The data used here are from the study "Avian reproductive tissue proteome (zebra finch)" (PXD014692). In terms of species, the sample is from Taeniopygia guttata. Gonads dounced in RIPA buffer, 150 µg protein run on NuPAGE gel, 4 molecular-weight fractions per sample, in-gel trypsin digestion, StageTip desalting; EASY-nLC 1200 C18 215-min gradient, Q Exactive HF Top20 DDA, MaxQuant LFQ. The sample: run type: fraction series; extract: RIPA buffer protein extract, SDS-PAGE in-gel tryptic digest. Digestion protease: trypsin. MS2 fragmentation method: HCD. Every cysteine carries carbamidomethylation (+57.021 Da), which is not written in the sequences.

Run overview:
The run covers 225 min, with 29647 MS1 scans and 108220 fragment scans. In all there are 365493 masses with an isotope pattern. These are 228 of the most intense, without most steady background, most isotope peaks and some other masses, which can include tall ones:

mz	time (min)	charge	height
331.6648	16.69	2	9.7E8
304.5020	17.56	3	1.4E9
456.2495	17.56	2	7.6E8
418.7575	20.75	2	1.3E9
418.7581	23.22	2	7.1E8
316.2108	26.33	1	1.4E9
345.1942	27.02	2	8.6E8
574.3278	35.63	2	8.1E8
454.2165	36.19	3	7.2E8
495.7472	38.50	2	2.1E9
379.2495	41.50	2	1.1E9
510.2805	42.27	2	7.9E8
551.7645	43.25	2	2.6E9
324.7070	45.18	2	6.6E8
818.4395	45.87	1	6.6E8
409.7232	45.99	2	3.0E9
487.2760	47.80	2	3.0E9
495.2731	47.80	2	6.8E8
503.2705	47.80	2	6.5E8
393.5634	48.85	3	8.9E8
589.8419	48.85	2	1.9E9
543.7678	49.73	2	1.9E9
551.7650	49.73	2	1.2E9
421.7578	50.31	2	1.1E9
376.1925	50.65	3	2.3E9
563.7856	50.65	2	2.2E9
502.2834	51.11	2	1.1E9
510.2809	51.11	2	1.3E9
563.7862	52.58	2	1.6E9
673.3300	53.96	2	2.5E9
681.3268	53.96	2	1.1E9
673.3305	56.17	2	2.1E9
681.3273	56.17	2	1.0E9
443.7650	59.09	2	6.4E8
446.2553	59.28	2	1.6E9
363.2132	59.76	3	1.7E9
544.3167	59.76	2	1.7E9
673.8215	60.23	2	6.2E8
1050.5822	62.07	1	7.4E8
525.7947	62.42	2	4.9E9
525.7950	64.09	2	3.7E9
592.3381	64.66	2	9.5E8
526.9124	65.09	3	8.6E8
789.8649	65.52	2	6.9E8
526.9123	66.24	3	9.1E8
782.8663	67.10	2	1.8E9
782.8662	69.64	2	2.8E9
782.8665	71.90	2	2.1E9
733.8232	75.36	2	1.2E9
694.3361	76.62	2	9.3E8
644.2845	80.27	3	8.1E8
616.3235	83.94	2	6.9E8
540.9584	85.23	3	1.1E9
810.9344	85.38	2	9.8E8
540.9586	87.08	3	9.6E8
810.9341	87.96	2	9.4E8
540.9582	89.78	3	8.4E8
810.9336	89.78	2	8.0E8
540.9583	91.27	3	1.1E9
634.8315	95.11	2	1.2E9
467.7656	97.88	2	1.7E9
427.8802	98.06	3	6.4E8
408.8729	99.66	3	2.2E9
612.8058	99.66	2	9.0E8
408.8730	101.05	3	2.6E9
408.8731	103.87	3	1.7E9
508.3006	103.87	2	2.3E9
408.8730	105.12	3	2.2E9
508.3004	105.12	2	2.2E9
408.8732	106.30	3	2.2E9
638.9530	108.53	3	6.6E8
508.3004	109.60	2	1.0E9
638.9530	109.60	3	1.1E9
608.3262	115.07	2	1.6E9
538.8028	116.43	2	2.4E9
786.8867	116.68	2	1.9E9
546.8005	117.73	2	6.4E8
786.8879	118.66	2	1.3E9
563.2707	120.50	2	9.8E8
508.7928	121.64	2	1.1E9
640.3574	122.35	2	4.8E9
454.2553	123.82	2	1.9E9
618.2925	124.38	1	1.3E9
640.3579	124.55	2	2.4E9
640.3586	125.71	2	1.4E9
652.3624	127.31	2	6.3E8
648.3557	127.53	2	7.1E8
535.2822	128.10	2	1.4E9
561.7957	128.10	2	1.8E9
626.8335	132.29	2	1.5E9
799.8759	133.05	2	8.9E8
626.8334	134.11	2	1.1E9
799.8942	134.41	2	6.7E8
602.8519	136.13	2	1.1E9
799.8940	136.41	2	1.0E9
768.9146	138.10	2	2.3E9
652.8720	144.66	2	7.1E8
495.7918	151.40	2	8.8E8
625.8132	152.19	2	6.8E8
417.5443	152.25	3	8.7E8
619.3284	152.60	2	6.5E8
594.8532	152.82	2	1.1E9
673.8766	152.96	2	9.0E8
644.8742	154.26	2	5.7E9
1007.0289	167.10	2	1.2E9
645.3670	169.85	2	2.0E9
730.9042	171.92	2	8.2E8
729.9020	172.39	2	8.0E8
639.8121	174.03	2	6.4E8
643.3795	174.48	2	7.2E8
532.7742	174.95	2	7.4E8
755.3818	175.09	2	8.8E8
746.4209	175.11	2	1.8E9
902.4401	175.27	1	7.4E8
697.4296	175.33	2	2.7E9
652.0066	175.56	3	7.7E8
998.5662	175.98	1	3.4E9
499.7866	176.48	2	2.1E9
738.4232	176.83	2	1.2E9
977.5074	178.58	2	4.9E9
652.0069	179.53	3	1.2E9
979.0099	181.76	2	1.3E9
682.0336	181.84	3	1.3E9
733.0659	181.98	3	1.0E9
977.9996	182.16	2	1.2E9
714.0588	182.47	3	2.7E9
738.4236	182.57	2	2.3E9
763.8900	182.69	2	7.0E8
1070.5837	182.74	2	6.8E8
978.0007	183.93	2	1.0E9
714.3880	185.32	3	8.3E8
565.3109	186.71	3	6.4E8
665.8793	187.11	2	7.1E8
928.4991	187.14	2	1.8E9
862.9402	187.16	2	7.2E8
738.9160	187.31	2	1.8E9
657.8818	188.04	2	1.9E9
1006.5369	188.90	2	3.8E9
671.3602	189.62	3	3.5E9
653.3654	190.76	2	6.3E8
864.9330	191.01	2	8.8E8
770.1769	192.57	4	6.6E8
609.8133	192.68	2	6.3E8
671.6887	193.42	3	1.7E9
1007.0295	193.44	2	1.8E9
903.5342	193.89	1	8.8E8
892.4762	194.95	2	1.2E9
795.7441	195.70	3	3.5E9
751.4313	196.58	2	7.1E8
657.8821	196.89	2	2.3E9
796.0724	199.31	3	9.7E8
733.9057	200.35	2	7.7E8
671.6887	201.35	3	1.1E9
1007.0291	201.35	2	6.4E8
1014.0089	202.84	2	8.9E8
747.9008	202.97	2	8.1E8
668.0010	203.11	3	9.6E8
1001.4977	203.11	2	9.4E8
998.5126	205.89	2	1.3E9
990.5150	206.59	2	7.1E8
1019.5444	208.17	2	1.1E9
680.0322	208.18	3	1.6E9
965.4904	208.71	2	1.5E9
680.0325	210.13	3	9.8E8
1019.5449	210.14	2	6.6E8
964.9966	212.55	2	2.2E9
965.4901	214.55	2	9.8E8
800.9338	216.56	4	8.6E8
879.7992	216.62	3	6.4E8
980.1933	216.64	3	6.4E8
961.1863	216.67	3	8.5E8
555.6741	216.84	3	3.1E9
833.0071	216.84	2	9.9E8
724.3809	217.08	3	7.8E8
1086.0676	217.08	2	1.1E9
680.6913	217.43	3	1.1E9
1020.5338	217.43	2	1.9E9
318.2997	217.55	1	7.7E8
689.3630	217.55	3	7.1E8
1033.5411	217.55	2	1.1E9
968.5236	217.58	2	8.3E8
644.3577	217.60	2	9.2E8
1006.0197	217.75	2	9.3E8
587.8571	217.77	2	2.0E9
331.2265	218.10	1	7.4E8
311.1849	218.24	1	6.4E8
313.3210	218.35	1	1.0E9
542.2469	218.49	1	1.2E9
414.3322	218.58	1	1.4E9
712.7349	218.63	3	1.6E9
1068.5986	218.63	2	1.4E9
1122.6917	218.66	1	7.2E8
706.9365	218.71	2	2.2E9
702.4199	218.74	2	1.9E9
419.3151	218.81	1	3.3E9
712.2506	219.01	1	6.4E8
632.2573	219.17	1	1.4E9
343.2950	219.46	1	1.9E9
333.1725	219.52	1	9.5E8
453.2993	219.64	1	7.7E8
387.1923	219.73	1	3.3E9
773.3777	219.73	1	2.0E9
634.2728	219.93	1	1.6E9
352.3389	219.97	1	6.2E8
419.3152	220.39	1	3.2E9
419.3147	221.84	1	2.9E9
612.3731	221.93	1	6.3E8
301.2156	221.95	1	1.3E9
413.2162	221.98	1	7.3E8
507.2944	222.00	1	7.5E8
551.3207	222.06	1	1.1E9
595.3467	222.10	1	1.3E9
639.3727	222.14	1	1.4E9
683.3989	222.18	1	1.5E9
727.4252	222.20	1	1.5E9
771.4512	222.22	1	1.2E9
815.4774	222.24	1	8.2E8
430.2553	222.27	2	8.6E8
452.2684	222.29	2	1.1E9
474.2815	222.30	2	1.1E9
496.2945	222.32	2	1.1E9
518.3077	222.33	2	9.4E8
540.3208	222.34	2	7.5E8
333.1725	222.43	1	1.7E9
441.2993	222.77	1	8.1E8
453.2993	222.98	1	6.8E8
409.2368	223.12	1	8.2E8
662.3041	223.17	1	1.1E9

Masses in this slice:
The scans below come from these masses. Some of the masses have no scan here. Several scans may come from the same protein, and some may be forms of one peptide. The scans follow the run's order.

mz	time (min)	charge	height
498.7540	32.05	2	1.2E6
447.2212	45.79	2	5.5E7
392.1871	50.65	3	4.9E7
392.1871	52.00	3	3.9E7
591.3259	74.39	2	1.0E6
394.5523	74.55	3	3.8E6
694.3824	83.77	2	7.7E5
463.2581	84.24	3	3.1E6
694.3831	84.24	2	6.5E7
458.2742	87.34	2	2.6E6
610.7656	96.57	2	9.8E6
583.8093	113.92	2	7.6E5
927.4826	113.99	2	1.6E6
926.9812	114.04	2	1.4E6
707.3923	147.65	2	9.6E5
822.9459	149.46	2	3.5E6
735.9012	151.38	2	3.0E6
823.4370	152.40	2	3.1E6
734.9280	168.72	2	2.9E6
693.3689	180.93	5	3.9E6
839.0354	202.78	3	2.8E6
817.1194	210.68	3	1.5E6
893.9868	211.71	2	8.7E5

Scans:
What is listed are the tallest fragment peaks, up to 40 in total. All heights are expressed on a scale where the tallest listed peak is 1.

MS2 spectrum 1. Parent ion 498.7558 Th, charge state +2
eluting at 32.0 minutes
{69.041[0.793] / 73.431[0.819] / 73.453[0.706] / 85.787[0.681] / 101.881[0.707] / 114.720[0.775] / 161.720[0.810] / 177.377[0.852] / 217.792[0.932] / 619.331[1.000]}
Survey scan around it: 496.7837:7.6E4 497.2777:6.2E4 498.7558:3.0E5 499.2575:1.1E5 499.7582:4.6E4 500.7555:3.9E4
Ranking: no reliable match

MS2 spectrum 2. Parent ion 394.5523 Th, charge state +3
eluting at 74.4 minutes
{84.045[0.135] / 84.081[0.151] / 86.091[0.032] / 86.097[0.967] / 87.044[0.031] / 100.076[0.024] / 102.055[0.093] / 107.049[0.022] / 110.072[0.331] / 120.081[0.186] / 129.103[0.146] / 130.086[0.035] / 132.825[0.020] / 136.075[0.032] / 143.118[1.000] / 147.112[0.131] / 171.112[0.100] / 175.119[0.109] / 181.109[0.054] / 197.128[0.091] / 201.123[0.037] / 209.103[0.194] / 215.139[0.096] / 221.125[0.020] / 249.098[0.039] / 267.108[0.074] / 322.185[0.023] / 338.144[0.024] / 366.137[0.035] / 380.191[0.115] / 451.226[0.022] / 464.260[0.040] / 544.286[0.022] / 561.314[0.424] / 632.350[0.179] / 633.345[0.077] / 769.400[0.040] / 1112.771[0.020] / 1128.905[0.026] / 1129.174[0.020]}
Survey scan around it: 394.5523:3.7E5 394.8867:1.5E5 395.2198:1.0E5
Ranking:
* GILEHAPAAFR - 99%
Peak assignments: [(175.119, "y1"), (322.185, "y2"), (464.260, "y4"), (561.314, "y5"), (632.350, "y6"), (769.400, "y7"), (171.112, "b2"), (544.286, "y5-NH3"), (143.118, "a2"), (181.109, "int(HA-CO)"), (209.103, "int(HA)"), (249.098, "int(EH-H2O)"), (267.108, "int(EH)"), (338.144, "int(EHA)"), (380.191, "int(LEH)"), (451.226, "int(LEHA)"), (84.045, "imm E-H2O"), (86.097, "imm L/I"), (102.055, "imm E"), (110.072, "imm H"), (120.081, "imm F")]

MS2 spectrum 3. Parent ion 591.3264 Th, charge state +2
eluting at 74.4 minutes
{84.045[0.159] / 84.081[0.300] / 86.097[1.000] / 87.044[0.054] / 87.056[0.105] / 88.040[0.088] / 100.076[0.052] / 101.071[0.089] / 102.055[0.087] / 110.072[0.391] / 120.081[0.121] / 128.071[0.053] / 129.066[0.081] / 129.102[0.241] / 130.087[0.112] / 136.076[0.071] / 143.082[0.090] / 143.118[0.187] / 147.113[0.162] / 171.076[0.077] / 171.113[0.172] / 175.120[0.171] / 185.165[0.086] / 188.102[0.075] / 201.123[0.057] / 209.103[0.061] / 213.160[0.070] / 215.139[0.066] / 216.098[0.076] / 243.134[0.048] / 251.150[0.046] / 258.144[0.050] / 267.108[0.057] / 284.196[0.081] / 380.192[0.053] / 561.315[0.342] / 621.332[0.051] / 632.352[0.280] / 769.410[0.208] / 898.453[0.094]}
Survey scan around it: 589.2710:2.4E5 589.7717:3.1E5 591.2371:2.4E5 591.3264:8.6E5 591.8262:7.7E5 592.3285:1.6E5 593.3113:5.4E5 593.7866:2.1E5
Same neutral mass as scan 2, at another charge and at about the same time. The peaks in common include scan 2's b2, y1, y5, y6 and y7.
Ranking:
* GILEHAPAAFR - 99%
Peak assignments: [(175.120, "y1"), (561.315, "y5"), (632.352, "y6"), (769.410, "y7"), (898.453, "y8"), (171.113, "b2"), (284.196, "b3"), (621.332, "b6"), (143.118, "a2"), (143.082, "int(AA)"), (209.103, "int(HA)"), (215.139, "int(LE-CO)"), (243.134, "int(LE)"), (267.108, "int(EH)"), (380.192, "int(LEH)"), (84.045, "imm E-H2O"), (86.097, "imm L/I"), (102.055, "imm E"), (110.072, "imm H"), (120.081, "imm F")]

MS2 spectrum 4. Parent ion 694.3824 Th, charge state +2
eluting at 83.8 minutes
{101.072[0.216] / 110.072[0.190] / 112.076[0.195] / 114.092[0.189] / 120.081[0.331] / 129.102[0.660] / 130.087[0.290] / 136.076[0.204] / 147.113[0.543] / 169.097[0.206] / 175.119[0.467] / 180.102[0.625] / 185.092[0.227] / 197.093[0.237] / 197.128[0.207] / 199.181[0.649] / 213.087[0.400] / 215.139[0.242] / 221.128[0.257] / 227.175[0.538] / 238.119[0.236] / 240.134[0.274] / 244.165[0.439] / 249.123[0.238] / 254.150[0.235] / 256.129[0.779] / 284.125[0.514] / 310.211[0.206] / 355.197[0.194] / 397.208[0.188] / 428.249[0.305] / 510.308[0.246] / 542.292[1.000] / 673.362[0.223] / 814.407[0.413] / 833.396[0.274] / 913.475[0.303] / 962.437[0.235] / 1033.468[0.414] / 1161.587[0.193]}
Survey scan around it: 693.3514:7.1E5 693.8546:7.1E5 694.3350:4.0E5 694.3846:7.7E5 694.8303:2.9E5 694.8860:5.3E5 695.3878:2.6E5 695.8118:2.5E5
Ranking:
* ILTFVSANPPSNK - 90%
Peak assignments: [(147.113, "y1"), (542.292, "y5"), (814.407, "y8"), (913.475, "y9"), (1161.587, "y11"), (227.175, "b2"), (129.102, "y1-H2O"), (130.087, "y1-NH3"), (310.211, "b3-H2O"), (199.181, "a2"), (120.081, "imm F")]

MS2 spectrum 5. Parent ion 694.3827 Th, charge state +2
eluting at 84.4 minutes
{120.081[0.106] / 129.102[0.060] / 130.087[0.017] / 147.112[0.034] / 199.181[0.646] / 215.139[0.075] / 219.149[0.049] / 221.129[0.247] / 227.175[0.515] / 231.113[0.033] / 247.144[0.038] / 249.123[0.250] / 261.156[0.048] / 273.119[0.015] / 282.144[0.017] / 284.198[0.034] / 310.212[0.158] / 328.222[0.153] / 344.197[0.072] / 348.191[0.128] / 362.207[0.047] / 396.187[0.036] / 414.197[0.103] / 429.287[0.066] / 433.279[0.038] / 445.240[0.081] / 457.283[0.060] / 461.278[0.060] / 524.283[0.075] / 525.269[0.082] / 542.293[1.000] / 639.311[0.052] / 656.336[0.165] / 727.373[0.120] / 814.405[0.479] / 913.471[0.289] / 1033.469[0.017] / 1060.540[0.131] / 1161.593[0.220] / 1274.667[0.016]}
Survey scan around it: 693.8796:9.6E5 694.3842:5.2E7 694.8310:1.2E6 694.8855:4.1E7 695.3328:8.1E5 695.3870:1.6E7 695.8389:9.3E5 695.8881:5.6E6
Same precursor as scan 4. The peaks in common include that scan's b2, y1, y5, y8, y9 and y11.
Ranking:
* ILTFVSANPPSNK - 99%
Peak assignments: [(147.112, "y1"), (261.156, "y2"), (348.191, "y3"), (445.240, "y4"), (542.293, "y5"), (656.336, "y6"), (727.373, "y7"), (814.405, "y8"), (913.471, "y9"), (1060.540, "y10"), (1161.593, "y11"), (1274.667, "y12"), (227.175, "b2"), (328.222, "b3"), (129.102, "y1-H2O"), (130.087, "y1-NH3"), (524.283, "y5-H2O"), (525.269, "y5-NH3"), (639.311, "y6-NH3"), (310.212, "b3-H2O"), (457.283, "b4-H2O"), (199.181, "a2"), (215.139, "int(LT)"), (219.149, "int(FV-CO)"), (221.129, "int(TF-CO)"), (231.113, "int(TF-H2O)"), (247.144, "int(FV)"), (249.123, "int(TF)"), (273.119, "int(SAN)"), (282.144, "int(PPS)"), (344.197, "int(LTF-H2O)"), (362.207, "int(LTF)"), (396.187, "int(NPPS)"), (461.278, "int(LTFV)"), (120.081, "imm F")]

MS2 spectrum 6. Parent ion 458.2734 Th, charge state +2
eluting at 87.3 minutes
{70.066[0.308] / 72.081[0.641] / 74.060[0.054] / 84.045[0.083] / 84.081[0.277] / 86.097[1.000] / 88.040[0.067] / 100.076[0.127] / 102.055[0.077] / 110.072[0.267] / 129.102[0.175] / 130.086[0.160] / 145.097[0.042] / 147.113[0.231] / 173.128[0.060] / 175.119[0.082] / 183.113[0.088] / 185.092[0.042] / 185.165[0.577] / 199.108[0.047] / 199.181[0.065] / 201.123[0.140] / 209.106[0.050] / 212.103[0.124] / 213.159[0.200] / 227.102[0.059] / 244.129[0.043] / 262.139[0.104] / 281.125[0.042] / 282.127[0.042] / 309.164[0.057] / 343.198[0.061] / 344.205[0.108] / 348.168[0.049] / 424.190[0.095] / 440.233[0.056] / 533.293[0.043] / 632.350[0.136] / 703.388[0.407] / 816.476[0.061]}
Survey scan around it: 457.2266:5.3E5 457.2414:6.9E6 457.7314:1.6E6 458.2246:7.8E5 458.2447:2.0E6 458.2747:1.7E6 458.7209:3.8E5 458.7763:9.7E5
Ranking:
* VLASALWR - 99%
Peak assignments: [(175.119, "y1"), (632.350, "y5"), (703.388, "y6"), (816.476, "y7"), (213.159, "b2"), (185.165, "a2"), (343.198, "int(LASA)"), (72.081, "imm V"), (86.097, "imm L/I")]

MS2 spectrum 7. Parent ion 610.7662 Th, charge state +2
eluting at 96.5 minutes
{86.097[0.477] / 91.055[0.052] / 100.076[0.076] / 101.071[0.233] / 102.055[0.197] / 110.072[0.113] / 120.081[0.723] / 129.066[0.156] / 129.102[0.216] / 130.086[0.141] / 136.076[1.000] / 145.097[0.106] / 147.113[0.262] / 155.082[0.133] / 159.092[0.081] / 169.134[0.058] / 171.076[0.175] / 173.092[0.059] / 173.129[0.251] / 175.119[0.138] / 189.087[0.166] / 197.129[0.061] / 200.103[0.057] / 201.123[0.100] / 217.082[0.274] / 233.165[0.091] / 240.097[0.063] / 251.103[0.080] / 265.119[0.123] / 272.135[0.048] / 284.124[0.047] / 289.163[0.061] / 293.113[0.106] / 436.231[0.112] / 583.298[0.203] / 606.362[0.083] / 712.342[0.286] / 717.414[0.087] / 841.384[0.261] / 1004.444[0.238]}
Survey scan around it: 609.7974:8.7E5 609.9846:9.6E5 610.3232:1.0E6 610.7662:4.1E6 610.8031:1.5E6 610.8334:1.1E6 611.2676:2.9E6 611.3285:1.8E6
Ranking:
* TDYEEFFNR - 99%
Peak assignments: [(175.119, "y1"), (289.163, "y2"), (436.231, "y3"), (583.298, "y4"), (712.342, "y5"), (841.384, "y6"), (1004.444, "y7"), (217.082, "b2"), (272.135, "y2-NH3"), (189.087, "a2"), (265.119, "int(YE-CO)"), (293.113, "int(YE)"), (102.055, "imm E"), (120.081, "imm F"), (136.076, "imm Y")]

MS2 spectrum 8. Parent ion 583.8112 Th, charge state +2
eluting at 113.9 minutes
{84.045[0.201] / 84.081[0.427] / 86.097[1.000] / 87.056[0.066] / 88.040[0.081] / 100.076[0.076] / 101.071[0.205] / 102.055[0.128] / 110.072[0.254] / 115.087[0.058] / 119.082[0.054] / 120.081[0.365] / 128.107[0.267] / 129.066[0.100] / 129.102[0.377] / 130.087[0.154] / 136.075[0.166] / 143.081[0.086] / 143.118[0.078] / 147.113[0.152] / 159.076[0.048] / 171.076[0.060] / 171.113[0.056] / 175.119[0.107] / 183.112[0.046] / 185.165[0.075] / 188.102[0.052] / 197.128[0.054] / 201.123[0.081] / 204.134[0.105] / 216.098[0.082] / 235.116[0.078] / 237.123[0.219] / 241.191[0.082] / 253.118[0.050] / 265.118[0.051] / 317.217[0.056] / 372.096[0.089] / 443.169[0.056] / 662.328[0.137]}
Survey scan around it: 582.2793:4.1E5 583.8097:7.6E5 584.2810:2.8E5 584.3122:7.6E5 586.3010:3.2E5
Ranking: unidentified

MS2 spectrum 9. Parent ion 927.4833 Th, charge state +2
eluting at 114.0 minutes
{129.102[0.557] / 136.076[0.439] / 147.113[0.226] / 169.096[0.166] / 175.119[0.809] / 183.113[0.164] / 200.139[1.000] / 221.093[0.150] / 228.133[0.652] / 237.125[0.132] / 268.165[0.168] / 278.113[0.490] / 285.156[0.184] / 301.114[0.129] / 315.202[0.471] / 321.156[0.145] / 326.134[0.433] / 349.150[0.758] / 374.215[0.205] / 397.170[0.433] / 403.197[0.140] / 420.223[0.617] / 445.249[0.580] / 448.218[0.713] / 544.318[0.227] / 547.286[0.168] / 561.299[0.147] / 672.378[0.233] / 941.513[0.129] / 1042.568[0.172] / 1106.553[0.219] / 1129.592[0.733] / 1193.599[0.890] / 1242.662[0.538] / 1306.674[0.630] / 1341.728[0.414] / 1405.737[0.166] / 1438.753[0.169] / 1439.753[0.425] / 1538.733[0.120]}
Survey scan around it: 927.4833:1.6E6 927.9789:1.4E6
Ranking:
* GYGAVVLSTSM[Oxidation]VQVAAQR selected as M+1 - 99%
Peak assignments: [(175.119, "y1"), (374.215, "y3"), (445.249, "y4"), (544.318, "y5"), (672.378, "y6"), (1106.553, "y10"), (1193.599, "y11"), (1306.674, "y12"), (1405.737, "y13"), (221.093, "b2"), (278.113, "b3"), (349.150, "b4"), (448.218, "b5"), (547.286, "b6"), (941.513, "y9-CH4SO"), (1042.568, "y10-CH4SO"), (1129.592, "y11-CH4SO"), (321.156, "a4"), (420.223, "a5"), (200.139, "int(VQ-CO)"), (228.133, "int(VQ)"), (136.076, "imm Y")]

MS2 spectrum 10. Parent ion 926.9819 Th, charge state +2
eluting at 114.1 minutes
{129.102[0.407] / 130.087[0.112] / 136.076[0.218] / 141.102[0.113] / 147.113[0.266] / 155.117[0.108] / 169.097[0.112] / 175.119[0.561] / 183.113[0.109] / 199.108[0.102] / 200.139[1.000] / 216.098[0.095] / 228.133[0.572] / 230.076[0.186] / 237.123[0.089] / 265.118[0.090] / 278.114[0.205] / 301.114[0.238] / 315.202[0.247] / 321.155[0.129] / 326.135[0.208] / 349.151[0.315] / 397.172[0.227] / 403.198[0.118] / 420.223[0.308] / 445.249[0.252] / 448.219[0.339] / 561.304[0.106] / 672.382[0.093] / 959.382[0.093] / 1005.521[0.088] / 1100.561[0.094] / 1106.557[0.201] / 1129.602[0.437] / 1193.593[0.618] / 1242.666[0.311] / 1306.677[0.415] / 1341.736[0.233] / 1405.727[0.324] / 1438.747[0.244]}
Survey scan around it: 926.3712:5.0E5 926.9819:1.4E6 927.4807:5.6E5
Ranking:
* GYGAVVLSTSM[Oxidation]VQVAAQR - 99%
Peak assignments: [(175.119, "y1"), (445.249, "y4"), (672.382, "y6"), (1005.521, "y9"), (1106.557, "y10"), (1193.593, "y11"), (1306.677, "y12"), (1405.727, "y13"), (278.114, "b3"), (349.151, "b4"), (448.219, "b5"), (1129.602, "y11-CH4SO"), (321.155, "a4"), (420.223, "a5"), (228.133, "int(GAV)"), (136.076, "imm Y")]

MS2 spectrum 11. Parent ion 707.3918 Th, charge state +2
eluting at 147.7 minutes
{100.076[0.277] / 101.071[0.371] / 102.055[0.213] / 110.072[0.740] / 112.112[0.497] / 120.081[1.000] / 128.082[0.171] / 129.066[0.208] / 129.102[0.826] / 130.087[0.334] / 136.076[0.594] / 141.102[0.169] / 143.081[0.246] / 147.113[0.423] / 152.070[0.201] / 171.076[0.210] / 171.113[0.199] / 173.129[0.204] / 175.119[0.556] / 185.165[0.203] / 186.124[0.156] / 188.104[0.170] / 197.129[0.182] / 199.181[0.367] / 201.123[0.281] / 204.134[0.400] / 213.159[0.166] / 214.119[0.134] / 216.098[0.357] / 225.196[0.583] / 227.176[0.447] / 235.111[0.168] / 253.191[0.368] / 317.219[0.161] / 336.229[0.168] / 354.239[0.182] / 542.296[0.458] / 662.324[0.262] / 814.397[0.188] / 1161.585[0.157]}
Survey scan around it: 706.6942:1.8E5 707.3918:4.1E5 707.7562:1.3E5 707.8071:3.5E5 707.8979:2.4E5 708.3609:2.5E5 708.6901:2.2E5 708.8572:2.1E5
Ranking:
* [Delta:H(2)C(2)]-ILTFVSANPPSNK - 35%
* another sequence or form - 65%
Peak assignments: [(147.113, "y1"), (542.296, "y5"), (814.397, "y8"), (1161.585, "y11"), (253.191, "b2"), (354.239, "b3"), (129.102, "y1-H2O"), (130.087, "y1-NH3"), (336.229, "b3-H2O"), (112.112, "a1"), (225.196, "a2"), (120.081, "imm F")]

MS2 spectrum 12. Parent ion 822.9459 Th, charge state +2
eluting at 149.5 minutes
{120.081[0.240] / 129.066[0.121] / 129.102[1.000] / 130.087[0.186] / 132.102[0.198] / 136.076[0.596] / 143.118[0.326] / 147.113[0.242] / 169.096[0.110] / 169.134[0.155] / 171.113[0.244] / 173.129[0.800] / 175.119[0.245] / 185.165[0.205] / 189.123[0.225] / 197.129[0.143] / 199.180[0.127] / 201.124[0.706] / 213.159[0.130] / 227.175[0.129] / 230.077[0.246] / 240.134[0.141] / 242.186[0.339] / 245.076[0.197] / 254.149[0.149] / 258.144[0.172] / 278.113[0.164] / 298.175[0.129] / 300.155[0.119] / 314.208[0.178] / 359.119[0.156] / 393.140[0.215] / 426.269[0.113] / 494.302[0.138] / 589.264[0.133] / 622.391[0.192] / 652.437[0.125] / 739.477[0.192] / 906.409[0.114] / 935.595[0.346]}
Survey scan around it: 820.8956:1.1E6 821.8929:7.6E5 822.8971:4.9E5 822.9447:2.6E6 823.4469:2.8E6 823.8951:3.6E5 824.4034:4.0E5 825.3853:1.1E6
Ranking:
* SILKPLSPVYNDEGL - 99%
Peak assignments: [(132.102, "y1"), (189.123, "y2"), (201.124, "b2"), (314.208, "b3"), (652.437, "b6"), (739.477, "b7"), (935.595, "b9"), (171.113, "y2-H2O"), (300.155, "y3-H2O"), (173.129, "a2"), (298.175, "int(PLS)"), (359.119, "int(NDE)"), (393.140, "int(YND)"), (426.269, "int(KPLS)"), (589.264, "int(PVYND)"), (136.076, "imm Y")]

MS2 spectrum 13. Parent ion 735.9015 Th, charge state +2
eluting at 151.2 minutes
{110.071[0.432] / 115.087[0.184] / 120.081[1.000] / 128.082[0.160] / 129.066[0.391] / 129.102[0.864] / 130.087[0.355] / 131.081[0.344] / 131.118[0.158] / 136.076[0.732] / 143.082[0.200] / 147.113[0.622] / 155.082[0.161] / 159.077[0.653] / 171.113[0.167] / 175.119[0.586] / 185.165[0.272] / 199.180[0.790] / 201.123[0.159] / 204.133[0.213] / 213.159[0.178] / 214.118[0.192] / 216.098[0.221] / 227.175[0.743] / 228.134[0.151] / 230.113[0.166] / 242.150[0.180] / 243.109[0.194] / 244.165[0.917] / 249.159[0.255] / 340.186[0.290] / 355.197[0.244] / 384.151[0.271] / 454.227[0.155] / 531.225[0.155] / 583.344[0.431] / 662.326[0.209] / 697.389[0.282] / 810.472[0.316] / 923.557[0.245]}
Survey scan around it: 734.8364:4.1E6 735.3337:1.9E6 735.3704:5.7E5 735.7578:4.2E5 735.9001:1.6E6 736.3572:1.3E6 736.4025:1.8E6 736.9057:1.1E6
Ranking:
* SAAGNFLLNPLEPK - 99%
Peak assignments: [(147.113, "y1"), (244.165, "y2"), (583.344, "y5"), (697.389, "y6"), (810.472, "y7"), (923.557, "y8"), (159.077, "b2"), (230.113, "b3"), (129.102, "y1-H2O"), (130.087, "y1-NH3"), (355.197, "y3-H2O"), (384.151, "b5-NH3"), (531.225, "b6-NH3"), (131.081, "a2"), (115.087, "int(AA-CO)"), (129.066, "int(AG)"), (143.082, "int(AA)"), (199.180, "int(LL-CO)"), (227.175, "int(LL)"), (228.134, "int(LN)"), (243.109, "int(AGN)"), (340.186, "int(PLE)"), (454.227, "int(NPLE)"), (120.081, "imm F")]

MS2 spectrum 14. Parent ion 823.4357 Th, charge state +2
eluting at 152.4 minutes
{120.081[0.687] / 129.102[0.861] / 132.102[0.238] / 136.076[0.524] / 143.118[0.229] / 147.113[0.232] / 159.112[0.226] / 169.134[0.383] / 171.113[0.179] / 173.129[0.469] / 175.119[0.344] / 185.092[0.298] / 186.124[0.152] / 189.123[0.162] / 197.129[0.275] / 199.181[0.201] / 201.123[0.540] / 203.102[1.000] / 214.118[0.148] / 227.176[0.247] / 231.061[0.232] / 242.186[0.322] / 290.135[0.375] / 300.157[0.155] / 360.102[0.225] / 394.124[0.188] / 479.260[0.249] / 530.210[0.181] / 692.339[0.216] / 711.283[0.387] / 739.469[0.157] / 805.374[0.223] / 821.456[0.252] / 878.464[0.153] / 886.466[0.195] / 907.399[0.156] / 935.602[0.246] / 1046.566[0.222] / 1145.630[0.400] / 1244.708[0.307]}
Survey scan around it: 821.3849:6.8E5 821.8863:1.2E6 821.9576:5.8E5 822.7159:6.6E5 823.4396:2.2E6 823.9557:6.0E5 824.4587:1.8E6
Against scan 12, the neutral mass is about 0.98 Da heavier. Recurring here: that scan's b2, b7, y1 and y2.
Ranking:
* SILKPLSPVYN[Deamidated]DEGL - 85%
* another sequence or form - 15%
Peak assignments: [(132.102, "y1"), (189.123, "y2"), (711.283, "y6"), (907.399, "y8"), (201.123, "b2"), (739.469, "b7"), (171.113, "y2-H2O"), (300.157, "y3-H2O"), (530.210, "y5-H2O"), (173.129, "a2"), (360.102, "int(N[Deamidated]DE)"), (394.124, "int(YN[Deamidated]D)"), (136.076, "imm Y")]

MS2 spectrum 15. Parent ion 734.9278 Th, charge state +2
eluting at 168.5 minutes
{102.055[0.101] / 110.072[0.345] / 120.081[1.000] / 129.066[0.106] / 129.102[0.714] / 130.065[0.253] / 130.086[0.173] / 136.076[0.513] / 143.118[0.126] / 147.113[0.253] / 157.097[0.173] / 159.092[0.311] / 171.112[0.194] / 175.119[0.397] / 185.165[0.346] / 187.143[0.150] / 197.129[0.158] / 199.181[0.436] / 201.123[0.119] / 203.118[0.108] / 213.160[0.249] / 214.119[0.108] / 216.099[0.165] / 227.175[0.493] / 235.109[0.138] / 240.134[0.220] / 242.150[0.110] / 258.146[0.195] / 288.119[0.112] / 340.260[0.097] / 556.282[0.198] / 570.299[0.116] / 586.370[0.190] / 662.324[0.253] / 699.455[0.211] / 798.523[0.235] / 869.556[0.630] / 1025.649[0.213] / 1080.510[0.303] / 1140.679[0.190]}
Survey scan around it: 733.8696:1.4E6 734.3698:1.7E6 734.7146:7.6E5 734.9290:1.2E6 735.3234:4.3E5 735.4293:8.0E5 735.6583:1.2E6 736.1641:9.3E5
Ranking:
* GVTADGVAVIAVLQR - 99%
Peak assignments: [(175.119, "y1"), (586.370, "y5"), (699.455, "y6"), (798.523, "y7"), (869.556, "y8"), (1025.649, "y10"), (1140.679, "y11"), (157.097, "b2"), (258.146, "b3"), (240.134, "b3-H2O"), (129.102, "a2"), (288.119, "int(TAD)")]

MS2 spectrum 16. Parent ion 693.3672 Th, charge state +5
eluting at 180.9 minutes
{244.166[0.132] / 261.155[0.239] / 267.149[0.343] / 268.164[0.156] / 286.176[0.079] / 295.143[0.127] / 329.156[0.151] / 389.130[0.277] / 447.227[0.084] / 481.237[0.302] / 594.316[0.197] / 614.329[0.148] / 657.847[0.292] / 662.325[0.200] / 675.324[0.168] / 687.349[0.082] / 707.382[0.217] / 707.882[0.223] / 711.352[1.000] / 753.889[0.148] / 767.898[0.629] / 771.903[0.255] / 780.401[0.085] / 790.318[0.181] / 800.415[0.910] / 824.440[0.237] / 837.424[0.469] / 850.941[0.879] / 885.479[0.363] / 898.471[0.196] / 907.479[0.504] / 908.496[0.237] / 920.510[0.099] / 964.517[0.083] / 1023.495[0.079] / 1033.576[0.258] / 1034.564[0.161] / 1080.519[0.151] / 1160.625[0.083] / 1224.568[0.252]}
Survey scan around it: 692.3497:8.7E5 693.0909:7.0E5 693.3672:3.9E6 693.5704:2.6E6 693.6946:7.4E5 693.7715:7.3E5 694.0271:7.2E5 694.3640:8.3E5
Ranking:
* KQVQHLDALSGEDLLLTGEVSWRPLVESNAR selected as M+2 - 90%
Peak assignments: [(447.227, "y4"), (885.479, "y8"), (614.329, "y10++"), (657.847, "y11++"), (707.382, "y12++"), (771.903, "y13++"), (800.415, "y14++"), (850.941, "y15++"), (907.479, "y16++"), (1033.576, "b9"), (711.352, "b13++"), (767.898, "b14++"), (824.440, "b15++"), (898.471, "y16-H2O++"), (389.130, "int(SGED)"), (707.882, "y12++ isotope")]

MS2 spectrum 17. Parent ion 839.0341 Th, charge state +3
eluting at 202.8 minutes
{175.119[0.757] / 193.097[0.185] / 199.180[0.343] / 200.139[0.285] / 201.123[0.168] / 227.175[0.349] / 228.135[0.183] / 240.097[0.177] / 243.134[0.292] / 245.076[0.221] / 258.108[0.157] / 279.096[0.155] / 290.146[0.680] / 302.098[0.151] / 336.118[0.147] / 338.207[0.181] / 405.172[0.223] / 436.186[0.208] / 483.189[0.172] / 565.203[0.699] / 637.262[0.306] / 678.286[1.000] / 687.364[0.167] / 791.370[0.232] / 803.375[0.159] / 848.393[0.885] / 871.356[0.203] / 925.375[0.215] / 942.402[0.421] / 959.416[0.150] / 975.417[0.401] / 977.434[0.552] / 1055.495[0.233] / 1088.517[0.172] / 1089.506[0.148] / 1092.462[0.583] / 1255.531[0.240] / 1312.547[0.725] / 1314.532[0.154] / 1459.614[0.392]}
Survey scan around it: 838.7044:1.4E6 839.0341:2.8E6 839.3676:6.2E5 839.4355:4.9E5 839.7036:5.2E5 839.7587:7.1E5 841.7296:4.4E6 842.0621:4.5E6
Ranking:
* M[Oxidation]VENFYAALFGYDEGILCDDR selected as M+1 - 99%
Peak assignments: [(175.119, "y1"), (290.146, "y2"), (405.172, "y3"), (565.203, "y4"), (678.286, "y5"), (791.370, "y6"), (848.393, "y7"), (977.434, "y8"), (1092.462, "y9"), (1255.531, "y10"), (1312.547, "y11"), (1459.614, "y12"), (637.262, "b5"), (942.402, "b8"), (1055.495, "b9"), (959.416, "y8-H2O"), (925.375, "b8-NH3"), (199.180, "int(IL-CO)"), (227.175, "int(IL)"), (245.076, "int(DE)"), (279.096, "int(YD)"), (302.098, "int(DEG)"), (336.118, "int(GYD)"), (483.189, "int(FGYD)")]

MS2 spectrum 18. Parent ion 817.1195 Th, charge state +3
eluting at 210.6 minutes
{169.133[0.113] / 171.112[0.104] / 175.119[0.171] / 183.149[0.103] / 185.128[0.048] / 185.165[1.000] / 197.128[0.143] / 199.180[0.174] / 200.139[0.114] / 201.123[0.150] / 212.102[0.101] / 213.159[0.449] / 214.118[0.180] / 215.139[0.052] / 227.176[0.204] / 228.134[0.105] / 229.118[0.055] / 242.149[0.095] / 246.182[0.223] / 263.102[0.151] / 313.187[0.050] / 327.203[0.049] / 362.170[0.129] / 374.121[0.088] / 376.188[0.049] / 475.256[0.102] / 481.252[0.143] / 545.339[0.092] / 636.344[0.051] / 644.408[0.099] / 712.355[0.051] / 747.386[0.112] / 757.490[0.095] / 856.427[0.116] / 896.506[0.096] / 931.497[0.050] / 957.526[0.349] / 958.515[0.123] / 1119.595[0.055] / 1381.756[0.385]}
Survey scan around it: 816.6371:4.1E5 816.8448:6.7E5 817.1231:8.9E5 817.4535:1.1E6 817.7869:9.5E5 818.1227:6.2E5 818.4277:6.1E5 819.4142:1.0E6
Ranking:
* LVFDLPVFHPLVDPLSGELDVK - 90%
Peak assignments: [(246.182, "y2"), (747.386, "y7"), (957.526, "y9"), (1381.756, "y13"), (931.497, "y17++"), (213.159, "b2"), (475.256, "b4"), (185.165, "a2"), (169.133, "int(PV-CO)"), (197.128, "int(PV)"), (201.123, "int(LS)"), (229.118, "int(DL)"), (263.102, "int(FD)"), (362.170, "int(VFD)"), (376.188, "int(FDL)"), (481.252, "int(PVFH)")]

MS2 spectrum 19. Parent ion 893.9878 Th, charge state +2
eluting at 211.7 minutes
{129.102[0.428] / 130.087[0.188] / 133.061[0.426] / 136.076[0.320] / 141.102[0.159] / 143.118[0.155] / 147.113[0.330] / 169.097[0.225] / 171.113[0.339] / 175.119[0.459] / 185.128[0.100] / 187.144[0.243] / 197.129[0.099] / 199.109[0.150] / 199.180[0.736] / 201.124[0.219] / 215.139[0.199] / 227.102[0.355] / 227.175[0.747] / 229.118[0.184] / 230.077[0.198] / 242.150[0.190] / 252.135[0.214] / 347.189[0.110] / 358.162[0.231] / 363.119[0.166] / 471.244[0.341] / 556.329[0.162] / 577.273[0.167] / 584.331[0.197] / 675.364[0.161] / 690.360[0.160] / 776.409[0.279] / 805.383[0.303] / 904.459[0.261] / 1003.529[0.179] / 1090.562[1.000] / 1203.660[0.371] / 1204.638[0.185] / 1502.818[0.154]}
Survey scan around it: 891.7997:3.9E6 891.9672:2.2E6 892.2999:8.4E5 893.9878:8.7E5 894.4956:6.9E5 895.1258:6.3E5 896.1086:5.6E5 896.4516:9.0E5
Ranking:
* ILEDLISNLTSNLWR - 99%
Peak assignments: [(175.119, "y1"), (675.364, "y5"), (776.409, "y6"), (1003.529, "y8"), (1090.562, "y9"), (1203.660, "y10"), (227.175, "b2"), (471.244, "b4"), (584.331, "b5"), (199.180, "a2"), (187.144, "int(LT-CO)"), (197.129, "int(LT-H2O)"), (201.124, "int(IS)"), (215.139, "int(LT)"), (229.118, "int(DL)"), (358.162, "int(LED)")]

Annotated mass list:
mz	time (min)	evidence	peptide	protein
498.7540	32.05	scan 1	unknown	-
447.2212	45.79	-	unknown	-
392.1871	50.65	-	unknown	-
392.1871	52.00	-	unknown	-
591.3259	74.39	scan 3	GILEHAPAAFR	NAT8
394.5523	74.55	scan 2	GILEHAPAAFR	NAT8
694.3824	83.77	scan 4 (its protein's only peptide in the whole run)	ILTFVSANPPSNK	ATP8 (rests on one peptide)
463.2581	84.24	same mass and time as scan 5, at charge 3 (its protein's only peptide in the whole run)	ILTFVSANPPSNK	ATP8 (rests on one peptide)
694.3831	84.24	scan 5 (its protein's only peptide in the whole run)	ILTFVSANPPSNK	ATP8 (rests on one peptide)
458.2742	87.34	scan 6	VLASALWR	Ubiquinol-cytochrome c reductase complex assembly factor 1 (A0A674GLC0)
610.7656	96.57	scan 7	TDYEEFFNR	Ubiquinol-cytochrome c reductase complex assembly factor 1 (A0A674GLC0)
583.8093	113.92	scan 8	unknown	-
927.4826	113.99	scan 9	GYGAVVLSTSM[Oxidation]VQVAAQR selected as M+1	NAT8
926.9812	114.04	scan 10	GYGAVVLSTSM[Oxidation]VQVAAQR	NAT8
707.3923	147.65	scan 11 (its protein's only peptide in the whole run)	[Delta:H(2)C(2)]-ILTFVSANPPSNK (only a guess)	ATP8, if the peptide is right (rests on one peptide)
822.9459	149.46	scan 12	SILKPLSPVYNDEGL	Ubiquinol-cytochrome c reductase complex assembly factor 1 (A0A674GLC0)
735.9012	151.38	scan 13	SAAGNFLLNPLEPK	SRPK1
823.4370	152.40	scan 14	SILKPLSPVYN[Deamidated]DEGL	Ubiquinol-cytochrome c reductase complex assembly factor 1 (A0A674GLC0)
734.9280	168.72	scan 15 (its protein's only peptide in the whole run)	GVTADGVAVIAVLQR	NUDT5 (rests on one peptide)
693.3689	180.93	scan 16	KQVQHLDALSGEDLLLTGEVSWRPLVESNAR selected as M+2	Ubiquinol-cytochrome c reductase complex assembly factor 1 (A0A674GLC0)
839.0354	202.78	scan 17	M[Oxidation]VENFYAALFGYDEGILCDDR selected as M+1	Ubiquinol-cytochrome c reductase complex assembly factor 1 (A0A674GLC0)
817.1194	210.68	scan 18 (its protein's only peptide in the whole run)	LVFDLPVFHPLVDPLSGELDVK	AKTIP (rests on one peptide)
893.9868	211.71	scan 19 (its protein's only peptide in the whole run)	ILEDLISNLTSNLWR	ECPAS (rests on one peptide)

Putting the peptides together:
- Scans 2, 3, 9 and 10: 2 peptides of N-acetyltransferase 8 (putative) (NAT8, A0A674GQU9). These scans cover residues 24-34 and 164-181 of its 219 residues.
- Scans 6, 7, 12, 14, 16 and 17: 5 peptides of Ubiquinol-cytochrome c reductase complex assembly factor 1 (LOC100226846, A0A674GLC0). These scans cover residues 131-139, 207-235 and 257-302 of its 302 residues.